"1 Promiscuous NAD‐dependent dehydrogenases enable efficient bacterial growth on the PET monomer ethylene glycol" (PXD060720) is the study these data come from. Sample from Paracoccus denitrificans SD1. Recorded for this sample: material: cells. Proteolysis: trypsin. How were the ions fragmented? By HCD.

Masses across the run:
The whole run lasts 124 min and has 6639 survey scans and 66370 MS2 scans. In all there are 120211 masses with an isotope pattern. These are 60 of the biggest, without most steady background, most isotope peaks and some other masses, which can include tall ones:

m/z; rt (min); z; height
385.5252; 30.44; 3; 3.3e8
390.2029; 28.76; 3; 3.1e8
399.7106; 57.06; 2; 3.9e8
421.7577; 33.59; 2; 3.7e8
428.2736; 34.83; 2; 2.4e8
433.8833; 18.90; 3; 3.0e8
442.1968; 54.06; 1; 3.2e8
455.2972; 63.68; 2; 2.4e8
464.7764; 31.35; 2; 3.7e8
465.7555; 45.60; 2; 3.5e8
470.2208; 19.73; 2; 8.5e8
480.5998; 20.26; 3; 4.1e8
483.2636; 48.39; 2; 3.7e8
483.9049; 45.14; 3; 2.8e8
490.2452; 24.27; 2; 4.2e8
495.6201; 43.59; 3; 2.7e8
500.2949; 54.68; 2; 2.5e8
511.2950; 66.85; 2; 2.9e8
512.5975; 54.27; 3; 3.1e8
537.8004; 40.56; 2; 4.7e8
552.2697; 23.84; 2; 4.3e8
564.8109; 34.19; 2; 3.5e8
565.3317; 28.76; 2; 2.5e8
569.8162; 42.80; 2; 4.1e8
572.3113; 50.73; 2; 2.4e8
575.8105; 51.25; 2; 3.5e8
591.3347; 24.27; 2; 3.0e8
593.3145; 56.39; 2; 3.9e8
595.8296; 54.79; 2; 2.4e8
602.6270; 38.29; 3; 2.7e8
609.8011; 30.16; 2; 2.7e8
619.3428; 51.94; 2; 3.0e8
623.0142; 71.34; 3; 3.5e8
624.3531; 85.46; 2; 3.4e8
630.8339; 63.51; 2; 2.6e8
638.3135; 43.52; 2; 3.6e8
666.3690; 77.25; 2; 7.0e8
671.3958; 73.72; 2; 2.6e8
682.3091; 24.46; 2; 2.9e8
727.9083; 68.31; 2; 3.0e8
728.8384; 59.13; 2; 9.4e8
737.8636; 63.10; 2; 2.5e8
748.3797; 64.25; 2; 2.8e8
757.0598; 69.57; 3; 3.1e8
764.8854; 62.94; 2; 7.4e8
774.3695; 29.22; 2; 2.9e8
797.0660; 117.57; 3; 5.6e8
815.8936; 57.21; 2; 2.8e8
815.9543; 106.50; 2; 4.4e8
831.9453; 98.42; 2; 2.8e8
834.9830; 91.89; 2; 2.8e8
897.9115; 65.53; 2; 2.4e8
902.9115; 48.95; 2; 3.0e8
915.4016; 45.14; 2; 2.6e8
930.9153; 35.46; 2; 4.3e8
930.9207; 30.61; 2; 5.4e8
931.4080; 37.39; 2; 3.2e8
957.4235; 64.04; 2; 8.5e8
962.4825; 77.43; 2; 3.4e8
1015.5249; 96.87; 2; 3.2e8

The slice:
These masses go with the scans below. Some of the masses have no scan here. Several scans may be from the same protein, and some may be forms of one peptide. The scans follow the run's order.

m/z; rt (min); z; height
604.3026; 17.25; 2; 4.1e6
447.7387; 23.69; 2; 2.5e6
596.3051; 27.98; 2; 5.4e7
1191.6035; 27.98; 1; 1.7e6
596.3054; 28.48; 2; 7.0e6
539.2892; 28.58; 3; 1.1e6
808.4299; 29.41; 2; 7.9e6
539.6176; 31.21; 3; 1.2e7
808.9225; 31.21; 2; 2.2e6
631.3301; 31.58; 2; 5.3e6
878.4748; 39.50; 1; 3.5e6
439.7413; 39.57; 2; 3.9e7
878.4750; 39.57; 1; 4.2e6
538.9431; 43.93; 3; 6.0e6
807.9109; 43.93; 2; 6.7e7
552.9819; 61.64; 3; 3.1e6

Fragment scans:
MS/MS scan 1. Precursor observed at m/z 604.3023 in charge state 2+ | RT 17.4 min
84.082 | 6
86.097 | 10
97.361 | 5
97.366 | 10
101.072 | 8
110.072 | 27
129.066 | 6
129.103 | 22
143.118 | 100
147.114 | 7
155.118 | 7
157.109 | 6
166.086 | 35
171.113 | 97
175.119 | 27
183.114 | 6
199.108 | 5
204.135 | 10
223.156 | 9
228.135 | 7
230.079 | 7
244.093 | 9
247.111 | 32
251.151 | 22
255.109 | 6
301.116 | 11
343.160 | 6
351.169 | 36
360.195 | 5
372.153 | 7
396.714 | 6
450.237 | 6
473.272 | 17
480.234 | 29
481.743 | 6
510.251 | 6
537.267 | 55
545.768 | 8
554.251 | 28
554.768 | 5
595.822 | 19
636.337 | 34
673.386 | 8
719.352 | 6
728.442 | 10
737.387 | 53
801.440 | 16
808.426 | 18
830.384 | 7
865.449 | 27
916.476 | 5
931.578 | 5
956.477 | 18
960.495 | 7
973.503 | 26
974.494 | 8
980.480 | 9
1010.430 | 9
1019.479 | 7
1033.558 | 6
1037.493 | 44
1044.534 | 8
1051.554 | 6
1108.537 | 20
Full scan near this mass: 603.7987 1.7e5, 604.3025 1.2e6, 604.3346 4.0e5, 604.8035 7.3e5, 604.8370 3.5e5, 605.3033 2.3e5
Annotation: imm(K-NH3) (84.082) | int AG-CO (101.072) | int AG (129.066) | y(1)-H2O (129.103) | a(2) (143.118) | y(1) (147.114) | b(2) (171.113) | y(2) (204.135) | b(3) (228.135) | int GDG (230.079) | int AGD (244.093) | int VM[Oxidation] (247.111) | int AGDG (301.116) | b(4) (343.160) | y(3) (351.169) | y(7)-H2O++ (360.195) | y(4) (450.237) | y(5)-CH4SO (473.272) | y(10)-H2O++ (481.743) | y(11)-H2O++ (510.251) | y(5) (537.267) | y(12)-H2O++ (545.768) | b(7)-H2O (554.251) | y(12)++ (554.768) | y(6) (636.337) | y(7)-CH4SO (673.386) | y(7) (737.387) | y(8) (808.426) | y(9) (865.449) | y(10)-CH4SO (916.476) | y(10) (980.480) | y(11)-H2O (1019.479) | y(11) (1037.493) | y(12)-CH4SO (1044.534) | y(12) (1108.537)
Peptide: VAGDGATVSVM[Oxidation]GK (confidence 99%)
Protein: Polysaccharide export protein (Pden_1559, A1B2B5)

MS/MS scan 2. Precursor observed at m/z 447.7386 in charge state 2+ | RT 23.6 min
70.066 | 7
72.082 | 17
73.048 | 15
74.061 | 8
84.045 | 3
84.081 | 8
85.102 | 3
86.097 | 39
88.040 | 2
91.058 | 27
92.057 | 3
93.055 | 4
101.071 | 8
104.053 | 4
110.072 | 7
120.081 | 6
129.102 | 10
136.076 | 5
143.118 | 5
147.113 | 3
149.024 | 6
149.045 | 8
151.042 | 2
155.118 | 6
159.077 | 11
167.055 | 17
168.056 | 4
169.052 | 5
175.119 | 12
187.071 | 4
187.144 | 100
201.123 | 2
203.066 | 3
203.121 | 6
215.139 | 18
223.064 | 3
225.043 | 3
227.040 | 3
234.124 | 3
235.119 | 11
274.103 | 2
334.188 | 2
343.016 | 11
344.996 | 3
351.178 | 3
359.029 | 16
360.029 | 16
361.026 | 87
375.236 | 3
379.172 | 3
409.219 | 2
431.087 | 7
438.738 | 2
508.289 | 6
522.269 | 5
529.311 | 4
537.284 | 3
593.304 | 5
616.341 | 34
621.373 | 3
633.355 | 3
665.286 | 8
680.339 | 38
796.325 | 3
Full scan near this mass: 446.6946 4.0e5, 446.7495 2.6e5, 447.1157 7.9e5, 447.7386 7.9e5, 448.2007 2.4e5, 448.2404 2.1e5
Annotation: a(1) (74.061) | imm(L/I) (86.097) | imm(M) (104.053) | y(1) (175.119) | a(2) (187.144) | b(2) (215.139) | y(3) (375.236) | precursor-H2O++ (438.738) | y(4) (522.269) | y(5)-CH4SO (529.311) | y(5) (593.304) | y(6)-CH4SO (616.341) | y(6) (680.339)
Peptide: TLSAM[Oxidation]LSR (confidence 99%)
Protein: Polysaccharide export protein (Pden_1559, A1B2B5)

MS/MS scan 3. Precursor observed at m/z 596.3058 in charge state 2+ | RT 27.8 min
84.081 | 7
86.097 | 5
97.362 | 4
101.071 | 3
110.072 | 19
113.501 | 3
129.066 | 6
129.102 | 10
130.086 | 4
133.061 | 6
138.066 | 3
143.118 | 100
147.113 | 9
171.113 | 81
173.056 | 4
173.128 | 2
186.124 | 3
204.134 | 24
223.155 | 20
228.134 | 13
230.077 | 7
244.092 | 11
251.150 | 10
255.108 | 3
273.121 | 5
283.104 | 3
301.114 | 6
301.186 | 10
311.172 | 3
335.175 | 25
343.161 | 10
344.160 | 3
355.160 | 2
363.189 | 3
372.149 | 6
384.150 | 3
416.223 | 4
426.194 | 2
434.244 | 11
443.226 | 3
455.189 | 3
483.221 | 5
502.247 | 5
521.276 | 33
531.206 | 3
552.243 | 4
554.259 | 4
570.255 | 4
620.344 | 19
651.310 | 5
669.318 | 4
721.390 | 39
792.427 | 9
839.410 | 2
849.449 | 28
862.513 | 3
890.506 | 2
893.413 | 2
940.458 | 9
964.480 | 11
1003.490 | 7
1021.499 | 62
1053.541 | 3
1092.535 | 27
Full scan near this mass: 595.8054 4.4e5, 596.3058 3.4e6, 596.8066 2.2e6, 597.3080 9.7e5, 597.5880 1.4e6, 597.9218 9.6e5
Against scan 1, this peptide measures about 15.99 Da lighter. Shared peaks include scan 1's b(2), b(3), b(4), y(1) and y(2). Moved by the same mass: that scan's y(3) to 335.175, y(4) to 434.244, y(5) to 521.276, y(6) to 620.344, y(7) to 721.390.
Annotation: imm(K-NH3) (84.081) | int AG-CO (101.071) | int AG (129.066) | y(1)-H2O (129.102) | y(1)-NH3 (130.086) | a(2) (143.118) | y(1) (147.113) | b(2) (171.113) | int GD (173.056) | y(2)-H2O (186.124) | y(2) (204.134) | b(3) (228.134) | int GDG (230.077) | int AGD (244.092) | int AGDG (301.114) | y(3) (335.175) | b(4) (343.161) | y(9)-H2O++ (416.223) | y(4) (434.244) | y(11)-H2O++ (502.247) | y(5) (521.276) | b(7)-H2O (554.259) | y(6) (620.344) | y(7) (721.390) | y(8) (792.427) | y(9) (849.449) | y(10) (964.480) | y(11)-H2O (1003.490) | y(11) (1021.499) | y(12) (1092.535)
Peptide: VAGDGATVSVMGK (confidence 99%)
Protein: Polysaccharide export protein (Pden_1559, A1B2B5)
Probable second peptide in the scan: HITYAELSEK/2 at m/z 595.81, with b(2) (251.150) | y(3) (363.189) | y(7) (839.410) | y(8) (940.458) | y(9) (1053.541)

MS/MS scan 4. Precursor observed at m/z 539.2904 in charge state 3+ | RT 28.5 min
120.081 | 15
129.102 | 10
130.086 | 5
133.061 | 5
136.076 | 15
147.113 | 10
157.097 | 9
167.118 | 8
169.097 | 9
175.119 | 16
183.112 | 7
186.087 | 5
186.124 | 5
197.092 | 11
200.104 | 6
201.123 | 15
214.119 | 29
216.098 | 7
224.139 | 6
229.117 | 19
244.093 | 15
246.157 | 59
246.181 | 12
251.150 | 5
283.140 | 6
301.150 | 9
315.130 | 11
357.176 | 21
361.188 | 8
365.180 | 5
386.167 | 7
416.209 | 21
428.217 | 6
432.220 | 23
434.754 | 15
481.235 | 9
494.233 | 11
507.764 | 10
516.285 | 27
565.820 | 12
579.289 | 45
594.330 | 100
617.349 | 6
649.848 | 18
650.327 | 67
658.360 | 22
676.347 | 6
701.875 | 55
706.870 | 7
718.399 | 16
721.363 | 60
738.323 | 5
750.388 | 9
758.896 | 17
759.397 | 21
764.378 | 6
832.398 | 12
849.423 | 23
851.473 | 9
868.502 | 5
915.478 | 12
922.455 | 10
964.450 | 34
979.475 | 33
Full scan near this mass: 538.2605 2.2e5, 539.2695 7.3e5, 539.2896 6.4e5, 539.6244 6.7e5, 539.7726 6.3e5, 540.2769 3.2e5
Annotation: imm(Y) (136.076) | y(1) (175.119) | int QG (186.087) | a(2) (186.124) | b(2)-NH3 (197.092) | b(2) (214.119) | int SQ (216.098) | b(3)-H2O (283.140) | b(3) (301.150) | y(7)++ (434.754) | y(8)++ (516.285) | y(9)++ (565.820) | y(10)++ (594.330) | y(11)-NH3++ (649.848) | y(5) (658.360) | y(12)++ (701.875) | y(13)-NH3++ (750.388) | y(13)++ (758.896) | y(13)++ isotope (759.397) | y(7)-NH3 (851.473) | y(7) (868.502)
Peptide: VNSQGVYPIERPTR (confidence 99%)
Protein: Polysaccharide export protein (Pden_1559, A1B2B5)
Probable second peptide in the scan: VGGM[Oxidation]TEIEVK/2 at m/z 539.77, with y(1) (147.113) | b(2) (157.097) | y(2) (246.181) | y(5) (617.349) | y(6) (718.399) | y(8) (922.455) | y(9) (979.475)

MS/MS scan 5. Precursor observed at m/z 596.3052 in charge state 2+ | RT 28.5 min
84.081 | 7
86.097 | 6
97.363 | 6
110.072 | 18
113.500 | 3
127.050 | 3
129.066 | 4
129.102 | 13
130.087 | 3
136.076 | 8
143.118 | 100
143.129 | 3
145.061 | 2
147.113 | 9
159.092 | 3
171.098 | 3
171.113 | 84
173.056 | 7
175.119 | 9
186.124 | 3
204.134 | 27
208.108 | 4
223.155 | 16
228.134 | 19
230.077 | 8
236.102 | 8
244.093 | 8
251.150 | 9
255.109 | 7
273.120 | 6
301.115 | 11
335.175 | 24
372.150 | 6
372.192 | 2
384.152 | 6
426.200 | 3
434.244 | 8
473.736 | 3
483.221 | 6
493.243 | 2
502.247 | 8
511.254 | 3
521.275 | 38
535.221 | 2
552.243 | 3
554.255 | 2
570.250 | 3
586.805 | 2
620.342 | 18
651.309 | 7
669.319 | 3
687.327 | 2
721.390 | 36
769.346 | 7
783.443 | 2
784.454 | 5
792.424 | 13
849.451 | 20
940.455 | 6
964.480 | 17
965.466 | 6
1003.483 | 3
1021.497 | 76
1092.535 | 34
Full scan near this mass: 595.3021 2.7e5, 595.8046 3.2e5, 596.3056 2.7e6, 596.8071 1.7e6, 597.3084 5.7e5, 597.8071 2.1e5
Same precursor as scan 3. The peaks in common include that scan's y(5), y(6), y(7), y(8), y(9), y(10), y(11) and y(12).
Annotation: imm(K-NH3) (84.081) | int AG (129.066) | y(1)-H2O (129.102) | y(1)-NH3 (130.087) | a(2) (143.118) | int GD-CO (145.061) | y(1) (147.113) | b(2) (171.113) | int GD (173.056) | y(2)-H2O (186.124) | y(2) (204.134) | b(3) (228.134) | int GDG (230.077) | int AGD (244.093) | int AGDG (301.115) | y(3) (335.175) | y(4) (434.244) | y(10)-H2O++ (473.736) | y(11)-H2O++ (502.247) | y(11)++ (511.254) | y(5) (521.275) | b(7)-H2O (554.255) | y(6) (620.342) | y(7) (721.390) | y(8) (792.424) | y(9) (849.451) | y(10) (964.480) | y(11)-H2O (1003.483) | y(11) (1021.497) | y(12) (1092.535)
Peptide: VAGDGATVSVMGK (confidence 99%)
Protein: Polysaccharide export protein (Pden_1559, A1B2B5)

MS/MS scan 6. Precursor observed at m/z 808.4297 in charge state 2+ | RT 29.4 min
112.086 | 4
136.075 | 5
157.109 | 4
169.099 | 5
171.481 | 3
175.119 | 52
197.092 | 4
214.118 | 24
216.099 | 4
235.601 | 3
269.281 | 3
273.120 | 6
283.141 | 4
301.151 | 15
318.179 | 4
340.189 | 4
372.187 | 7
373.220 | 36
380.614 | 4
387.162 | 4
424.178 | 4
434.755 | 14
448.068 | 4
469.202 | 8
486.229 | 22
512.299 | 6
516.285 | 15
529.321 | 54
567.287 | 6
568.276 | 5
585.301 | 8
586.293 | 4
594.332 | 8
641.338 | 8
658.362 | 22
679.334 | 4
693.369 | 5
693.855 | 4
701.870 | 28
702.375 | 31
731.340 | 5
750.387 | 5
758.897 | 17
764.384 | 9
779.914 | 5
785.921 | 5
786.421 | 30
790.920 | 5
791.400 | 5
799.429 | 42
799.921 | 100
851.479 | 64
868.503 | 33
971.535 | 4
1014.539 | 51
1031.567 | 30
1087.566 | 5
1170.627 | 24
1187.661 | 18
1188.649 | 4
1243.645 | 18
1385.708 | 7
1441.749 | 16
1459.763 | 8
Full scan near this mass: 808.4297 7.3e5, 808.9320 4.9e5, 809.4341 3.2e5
Same neutral mass as scan 4, at another charge. Shared peaks include that scan's y(1), y(5), y(7), y(7)++, y(8)++, y(10)++, y(12)++ and y(13)++.
Annotation: imm(R-NH3) (112.086) | imm(Y) (136.075) | y(1)-H2O (157.109) | y(1) (175.119) | b(2)-NH3 (197.092) | b(2) (214.118) | int SQ (216.099) | int SQG (273.120) | b(3)-H2O (283.141) | b(3) (301.151) | int PIE (340.189) | int SQGV (372.187) | y(3) (373.220) | int NSQG (387.162) | y(7)++ (434.755) | b(5)-NH3 (469.202) | b(5) (486.229) | y(4)-NH3 (512.299) | y(8)++ (516.285) | y(4) (529.321) | b(6)-H2O (567.287) | b(6)-NH3 (568.276) | b(6) (585.301) | y(10)++ (594.332) | y(5)-NH3 (641.338) | y(5) (658.362) | y(12)-NH3++ (693.369) | y(12)++ (701.870) | y(12)++ isotope (702.375) | b(7)-NH3 (731.340) | y(13)-NH3++ (750.387) | y(13)++ (758.897) | precursor-H2O++ (799.429) | precursor-NH3++ (799.921) | y(7)-NH3 (851.479) | y(7) (868.503) | y(8)-NH3 (1014.539) | y(8) (1031.567) | y(10)-NH3 (1170.627) | y(10) (1187.661) | b(11) (1243.645) | y(12)-NH3 (1385.708) | b(13) (1441.749)
Peptide: VNSQGVYPIERPTR (confidence 99%)
Protein: Polysaccharide export protein (Pden_1559, A1B2B5)

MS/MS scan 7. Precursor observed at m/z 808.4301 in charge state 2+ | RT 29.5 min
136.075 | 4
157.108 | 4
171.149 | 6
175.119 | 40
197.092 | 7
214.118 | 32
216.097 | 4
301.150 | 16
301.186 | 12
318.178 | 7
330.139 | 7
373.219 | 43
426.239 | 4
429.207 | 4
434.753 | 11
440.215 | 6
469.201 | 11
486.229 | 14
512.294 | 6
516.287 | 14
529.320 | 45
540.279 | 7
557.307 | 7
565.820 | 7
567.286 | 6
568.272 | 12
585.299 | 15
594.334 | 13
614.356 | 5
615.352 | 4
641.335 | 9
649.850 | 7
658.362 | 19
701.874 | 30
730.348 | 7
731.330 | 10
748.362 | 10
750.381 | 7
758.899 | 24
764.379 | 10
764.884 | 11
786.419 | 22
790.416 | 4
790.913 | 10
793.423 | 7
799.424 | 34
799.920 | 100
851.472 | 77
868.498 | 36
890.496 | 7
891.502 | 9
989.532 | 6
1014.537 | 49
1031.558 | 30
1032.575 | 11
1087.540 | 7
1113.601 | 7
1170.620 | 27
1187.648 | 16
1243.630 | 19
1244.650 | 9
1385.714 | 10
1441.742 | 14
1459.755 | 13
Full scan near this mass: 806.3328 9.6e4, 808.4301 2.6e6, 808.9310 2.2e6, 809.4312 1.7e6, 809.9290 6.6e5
The same precursor as scan 6 and at about the same time. Shared peaks include scan 6's y(7), y(7)++, y(8), y(8)++, y(10), y(10)++, y(12)++ and y(13)++.
Annotation: imm(Y) (136.075) | y(1)-H2O (157.108) | y(1) (175.119) | b(2)-NH3 (197.092) | b(2) (214.118) | int SQ (216.097) | b(3) (301.150) | int NSQ (330.139) | y(3) (373.219) | y(7)-NH3++ (426.239) | b(4) (429.207) | y(7)++ (434.753) | b(5)-NH3 (469.201) | b(5) (486.229) | y(4)-NH3 (512.294) | y(8)++ (516.287) | y(4) (529.320) | y(9)-NH3++ (557.307) | y(9)++ (565.820) | b(6)-H2O (567.286) | b(6)-NH3 (568.272) | b(6) (585.299) | y(10)++ (594.334) | y(5)-NH3 (641.335) | y(11)-NH3++ (649.850) | y(5) (658.362) | y(12)++ (701.874) | b(7)-H2O (730.348) | b(7)-NH3 (731.330) | b(7) (748.362) | y(13)-NH3++ (750.381) | y(13)++ (758.899) | precursor-H2O++ (799.424) | precursor-NH3++ (799.920) | y(7)-NH3 (851.472) | y(7) (868.498) | y(8)-NH3 (1014.537) | y(8) (1031.558) | b(10) (1087.540) | y(9)-NH3 (1113.601) | y(10)-NH3 (1170.620) | y(10) (1187.648) | b(11) (1243.630) | y(12)-NH3 (1385.714) | b(13) (1441.742)
Peptide: VNSQGVYPIERPTR (confidence 99%)
Protein: Polysaccharide export protein (Pden_1559, A1B2B5)

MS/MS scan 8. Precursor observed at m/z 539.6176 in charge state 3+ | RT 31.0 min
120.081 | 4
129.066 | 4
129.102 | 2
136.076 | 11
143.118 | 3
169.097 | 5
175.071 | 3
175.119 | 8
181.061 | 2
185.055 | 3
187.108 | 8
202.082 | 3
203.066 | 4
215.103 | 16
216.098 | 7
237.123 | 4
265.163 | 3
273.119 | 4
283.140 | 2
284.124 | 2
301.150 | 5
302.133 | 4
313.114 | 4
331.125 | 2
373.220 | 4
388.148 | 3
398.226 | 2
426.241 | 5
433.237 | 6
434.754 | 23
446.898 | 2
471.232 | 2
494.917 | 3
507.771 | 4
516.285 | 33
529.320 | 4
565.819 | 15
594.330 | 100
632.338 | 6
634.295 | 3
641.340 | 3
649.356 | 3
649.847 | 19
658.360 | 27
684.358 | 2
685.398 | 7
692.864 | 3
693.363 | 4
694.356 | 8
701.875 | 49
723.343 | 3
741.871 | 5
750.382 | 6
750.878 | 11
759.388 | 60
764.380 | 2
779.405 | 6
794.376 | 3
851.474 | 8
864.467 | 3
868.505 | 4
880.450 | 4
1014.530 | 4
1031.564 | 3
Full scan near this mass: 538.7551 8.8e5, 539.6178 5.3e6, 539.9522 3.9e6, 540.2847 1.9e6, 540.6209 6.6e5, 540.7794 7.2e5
Compared with scan 4, this peptide measures about 0.98 Da heavier. The peaks in common include that scan's y(1), y(5), y(7), y(7)++, y(8)++, y(9)++, y(10)++ and y(12)++. Moved by the same mass, divided by the ion's charge: scan 4's b(2) to 215.103, b(3) to 302.133, y(13)++ to 759.388.
Annotation: imm(Y) (136.076) | int N[Deamidated]S-CO (175.071) | y(1) (175.119) | int N[Deamidated]S-H2O (185.055) | a(2) (187.108) | int N[Deamidated]S (203.066) | b(2) (215.103) | int SQ (216.098) | y(4)++ (265.163) | int SQG (273.119) | b(3)-H2O (284.124) | b(3) (302.133) | int N[Deamidated]SQ-H2O (313.114) | int N[Deamidated]SQ (331.125) | y(3) (373.220) | int N[Deamidated]SQG (388.148) | y(7)-NH3++ (426.241) | y(7)++ (434.754) | y(8)-NH3++ (507.771) | y(8)++ (516.285) | y(4) (529.320) | y(9)++ (565.819) | y(10)++ (594.330) | y(5)-NH3 (641.340) | y(11)-H2O++ (649.356) | y(11)-NH3++ (649.847) | y(5) (658.360) | y(12)-H2O++ (692.864) | y(12)-NH3++ (693.363) | y(12)++ (701.875) | y(13)-H2O++ (750.382) | y(13)-NH3++ (750.878) | y(13)++ (759.388) | y(7)-NH3 (851.474) | y(7) (868.505) | y(8)-NH3 (1014.530) | y(8) (1031.564)
Peptide: VN[Deamidated]SQGVYPIERPTR (confidence 99%)
Protein: Polysaccharide export protein (Pden_1559, A1B2B5)

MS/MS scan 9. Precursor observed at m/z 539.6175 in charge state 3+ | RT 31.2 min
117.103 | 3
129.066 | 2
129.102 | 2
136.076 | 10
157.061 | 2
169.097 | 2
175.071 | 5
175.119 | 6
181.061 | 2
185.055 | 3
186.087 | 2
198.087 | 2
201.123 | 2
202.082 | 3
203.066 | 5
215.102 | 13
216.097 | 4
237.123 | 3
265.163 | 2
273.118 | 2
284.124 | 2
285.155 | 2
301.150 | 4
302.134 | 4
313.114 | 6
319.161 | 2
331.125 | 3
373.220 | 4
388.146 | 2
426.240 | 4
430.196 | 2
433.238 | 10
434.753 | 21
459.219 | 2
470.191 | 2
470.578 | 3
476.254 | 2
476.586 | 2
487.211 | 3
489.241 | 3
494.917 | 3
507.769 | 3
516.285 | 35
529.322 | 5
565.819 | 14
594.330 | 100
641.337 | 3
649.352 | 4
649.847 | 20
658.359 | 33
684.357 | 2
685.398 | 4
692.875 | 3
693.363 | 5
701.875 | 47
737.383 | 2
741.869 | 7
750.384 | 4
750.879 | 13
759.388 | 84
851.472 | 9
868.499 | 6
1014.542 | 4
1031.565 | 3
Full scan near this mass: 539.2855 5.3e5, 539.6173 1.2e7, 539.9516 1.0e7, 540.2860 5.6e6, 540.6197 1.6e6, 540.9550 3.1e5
Same precursor as scan 8 and at about the same time. Shared peaks include scan 8's y(7), y(7)++, y(8), y(8)++, y(9)++, y(10)++, y(12)++ and y(13)++.
Annotation: imm(Y) (136.076) | int N[Deamidated]S-CO (175.071) | y(1) (175.119) | int N[Deamidated]S-H2O (185.055) | int QG (186.087) | int SQ-H2O (198.087) | int N[Deamidated]S (203.066) | b(2) (215.102) | int SQ (216.097) | y(4)++ (265.163) | int SQG (273.118) | b(3)-H2O (284.124) | int QGV (285.155) | b(3) (302.134) | int N[Deamidated]SQ-H2O (313.114) | int N[Deamidated]SQ (331.125) | y(3) (373.220) | int N[Deamidated]SQG (388.146) | y(7)-NH3++ (426.240) | b(4) (430.196) | y(7)++ (434.753) | a(5) (459.219) | b(5)-NH3 (470.191) | b(5) (487.211) | y(8)-NH3++ (507.769) | y(8)++ (516.285) | y(4) (529.322) | y(9)++ (565.819) | y(10)++ (594.330) | y(5)-NH3 (641.337) | y(11)-H2O++ (649.352) | y(11)-NH3++ (649.847) | y(5) (658.359) | y(12)-H2O++ (692.875) | y(12)-NH3++ (693.363) | y(12)++ (701.875) | y(13)-H2O++ (750.384) | y(13)-NH3++ (750.879) | y(13)++ (759.388) | y(7)-NH3 (851.472) | y(7) (868.499) | y(8)-NH3 (1014.542) | y(8) (1031.565)
Peptide: VN[Deamidated]SQGVYPIERPTR (confidence 99%)
Protein: Polysaccharide export protein (Pden_1559, A1B2B5)

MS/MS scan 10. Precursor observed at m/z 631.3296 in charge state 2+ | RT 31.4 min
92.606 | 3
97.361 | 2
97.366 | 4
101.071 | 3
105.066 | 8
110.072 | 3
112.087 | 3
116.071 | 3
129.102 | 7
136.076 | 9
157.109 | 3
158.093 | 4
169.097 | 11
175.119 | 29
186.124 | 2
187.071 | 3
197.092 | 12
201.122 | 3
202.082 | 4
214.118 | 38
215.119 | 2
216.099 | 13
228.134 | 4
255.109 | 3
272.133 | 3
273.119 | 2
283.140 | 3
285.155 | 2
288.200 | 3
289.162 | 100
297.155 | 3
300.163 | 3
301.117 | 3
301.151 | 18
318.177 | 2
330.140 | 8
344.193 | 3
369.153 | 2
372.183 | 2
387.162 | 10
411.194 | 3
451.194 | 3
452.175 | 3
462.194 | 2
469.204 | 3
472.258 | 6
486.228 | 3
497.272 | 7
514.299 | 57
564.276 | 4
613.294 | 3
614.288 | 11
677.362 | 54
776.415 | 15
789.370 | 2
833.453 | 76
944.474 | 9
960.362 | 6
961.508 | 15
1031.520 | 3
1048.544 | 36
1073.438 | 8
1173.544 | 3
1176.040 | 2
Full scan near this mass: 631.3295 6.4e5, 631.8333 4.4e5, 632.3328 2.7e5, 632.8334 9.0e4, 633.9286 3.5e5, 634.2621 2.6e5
Compared with scan 6, this peptide measures about 354.20 Da lighter. Shared peaks include scan 6's b(2), b(3), b(5) and y(1). Shifted by that mass: that scan's y(7) to 514.299 (y(4) here), y(8) to 677.362 (y(5) here), y(10) to 833.453 (y(7) here).
Annotation: imm(Q) (101.071) | imm(R-NH3) (112.087) | imm(Y) (136.076) | y(1)-H2O (157.109) | y(1)-NH3 (158.093) | y(1) (175.119) | a(2) (186.124) | b(2)-NH3 (197.092) | int NS (202.082) | b(2) (214.118) | b(2) isotope (215.119) | int SQ (216.099) | int SQG-H2O (255.109) | int SQG (273.119) | b(3)-H2O (283.140) | int QGV (285.155) | b(3) (301.151) | int NSQ (330.140) | int NSQG (387.162) | b(4)-H2O (411.194) | b(5)-NH3 (469.204) | y(8)-H2O++ (472.258) | b(5) (486.228) | y(4)-NH3 (497.272) | y(4) (514.299) | y(5) (677.362) | y(7) (833.453) | y(8)-NH3 (944.474) | y(8) (961.508) | y(9)-NH3 (1031.520) | y(9) (1048.544)
Peptide: VNSQGVYPIER (confidence 99%)
Protein: Polysaccharide export protein (Pden_1559, A1B2B5)

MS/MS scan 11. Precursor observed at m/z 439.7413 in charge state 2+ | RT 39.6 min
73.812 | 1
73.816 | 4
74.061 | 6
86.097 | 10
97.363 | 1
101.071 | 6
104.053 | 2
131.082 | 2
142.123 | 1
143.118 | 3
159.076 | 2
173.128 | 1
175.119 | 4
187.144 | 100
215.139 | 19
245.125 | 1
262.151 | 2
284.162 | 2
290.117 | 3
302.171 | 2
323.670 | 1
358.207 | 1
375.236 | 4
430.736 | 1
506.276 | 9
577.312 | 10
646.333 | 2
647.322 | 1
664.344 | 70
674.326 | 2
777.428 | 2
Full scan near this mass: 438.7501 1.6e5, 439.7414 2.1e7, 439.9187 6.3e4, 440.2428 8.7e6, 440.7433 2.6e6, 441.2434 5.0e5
Compared with scan 2, the neutral mass is about 15.99 Da lighter. Recurring here: scan 2's b(2), y(1) and y(3). Shifted by that mass: scan 2's y(4) to 506.276, y(5) to 577.312, y(6) to 664.344.
Annotation: a(1) (74.061) | imm(L/I) (86.097) | imm(M) (104.053) | int SA-CO (131.082) | int SA (159.076) | y(1) (175.119) | a(2) (187.144) | b(2) (215.139) | y(2)-NH3 (245.125) | y(2) (262.151) | b(3)-H2O (284.162) | int SAM (290.117) | b(3) (302.171) | y(6)-H2O++ (323.670) | y(3)-NH3 (358.207) | y(3) (375.236) | precursor-H2O++ (430.736) | y(4) (506.276) | y(5) (577.312) | y(6)-H2O (646.333) | y(6)-NH3 (647.322) | y(6) (664.344) | y(7) (777.428)
Peptide: TLSAMLSR (confidence 99%)
Protein: Polysaccharide export protein (Pden_1559, A1B2B5)

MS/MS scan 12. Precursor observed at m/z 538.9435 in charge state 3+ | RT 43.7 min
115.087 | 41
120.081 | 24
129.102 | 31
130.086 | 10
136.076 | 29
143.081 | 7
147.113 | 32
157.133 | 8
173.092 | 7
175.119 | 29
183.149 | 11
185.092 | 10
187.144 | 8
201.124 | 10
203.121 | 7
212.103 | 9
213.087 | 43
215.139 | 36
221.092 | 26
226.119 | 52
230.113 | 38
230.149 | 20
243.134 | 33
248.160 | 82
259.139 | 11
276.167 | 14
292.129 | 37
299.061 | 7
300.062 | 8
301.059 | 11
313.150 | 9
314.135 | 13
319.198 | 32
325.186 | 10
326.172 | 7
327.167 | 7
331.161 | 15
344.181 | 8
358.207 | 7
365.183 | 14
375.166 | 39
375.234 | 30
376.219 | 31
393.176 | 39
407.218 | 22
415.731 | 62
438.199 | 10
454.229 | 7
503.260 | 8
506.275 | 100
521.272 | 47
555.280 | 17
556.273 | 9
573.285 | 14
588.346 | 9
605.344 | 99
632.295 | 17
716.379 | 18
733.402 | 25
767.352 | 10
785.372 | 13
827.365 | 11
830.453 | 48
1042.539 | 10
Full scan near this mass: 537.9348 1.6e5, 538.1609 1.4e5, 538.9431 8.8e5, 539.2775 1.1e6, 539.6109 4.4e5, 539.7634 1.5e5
Annotation: y(1) (175.119) | int PD-CO (185.092) | int VT (201.124) | int TQ-H2O (212.103) | int PD (213.087) | a(2) (215.139) | int PQ (226.119) | int TQ (230.113) | b(2) (243.134) | y(2)-NH3 (259.139) | y(2) (276.167) | int TQT-H2O (313.150) | int TPD (314.135) | int PQV (325.186) | b(3)-H2O (326.172) | int QTP (327.167) | int TQT (331.161) | b(3) (344.181) | y(3)-NH3 (358.207) | y(3) (375.234) | y(7)-NH3++ (407.218) | y(7)++ (415.731) | int PDPQ (438.199) | b(4)-H2O (454.229) | y(4) (506.275) | b(5)-H2O (555.280) | b(5) (573.285) | y(5) (605.344) | y(6)-NH3 (716.379) | y(6) (733.402) | b(7)-H2O (767.352) | b(7) (785.372) | y(7) (830.453) | y(9) (1042.539)
Peptide: LETQTPDPQVMVTR (confidence 99%)
Protein: Polysaccharide export protein (Pden_1559, A1B2B5)

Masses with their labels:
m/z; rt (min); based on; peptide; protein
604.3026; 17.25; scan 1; VAGDGATVSVM[Oxidation]GK; Polysaccharide export protein (A1B2B5)
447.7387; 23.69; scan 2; TLSAM[Oxidation]LSR; Polysaccharide export protein (A1B2B5)
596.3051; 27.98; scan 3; VAGDGATVSVMGK; Polysaccharide export protein (A1B2B5)
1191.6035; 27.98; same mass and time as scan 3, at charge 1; VAGDGATVSVMGK; Polysaccharide export protein (A1B2B5)
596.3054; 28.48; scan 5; VAGDGATVSVMGK; Polysaccharide export protein (A1B2B5)
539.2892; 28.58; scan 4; VNSQGVYPIERPTR; Polysaccharide export protein (A1B2B5)
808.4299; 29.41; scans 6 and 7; VNSQGVYPIERPTR; Polysaccharide export protein (A1B2B5)
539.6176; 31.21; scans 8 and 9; VN[Deamidated]SQGVYPIERPTR; Polysaccharide export protein (A1B2B5)
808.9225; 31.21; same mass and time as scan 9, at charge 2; VN[Deamidated]SQGVYPIERPTR; Polysaccharide export protein (A1B2B5)
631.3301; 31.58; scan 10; VNSQGVYPIER; Polysaccharide export protein (A1B2B5)
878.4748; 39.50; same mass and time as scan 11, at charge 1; TLSAMLSR; Polysaccharide export protein (A1B2B5)
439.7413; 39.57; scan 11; TLSAMLSR; Polysaccharide export protein (A1B2B5)
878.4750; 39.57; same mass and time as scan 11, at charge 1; TLSAMLSR; Polysaccharide export protein (A1B2B5)
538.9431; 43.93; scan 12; LETQTPDPQVMVTR; Polysaccharide export protein (A1B2B5)
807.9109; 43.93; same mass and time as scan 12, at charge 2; LETQTPDPQVMVTR; Polysaccharide export protein (A1B2B5)
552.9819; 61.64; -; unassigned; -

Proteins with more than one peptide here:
- Scans 1, 2, 3, 4, 5, 6, 7, 8, 9, 10, 11 and 12: 5 peptides of Polysaccharide export protein (Pden_1559, A1B2B5). These scans cover residues 165-213 of its 392 residues.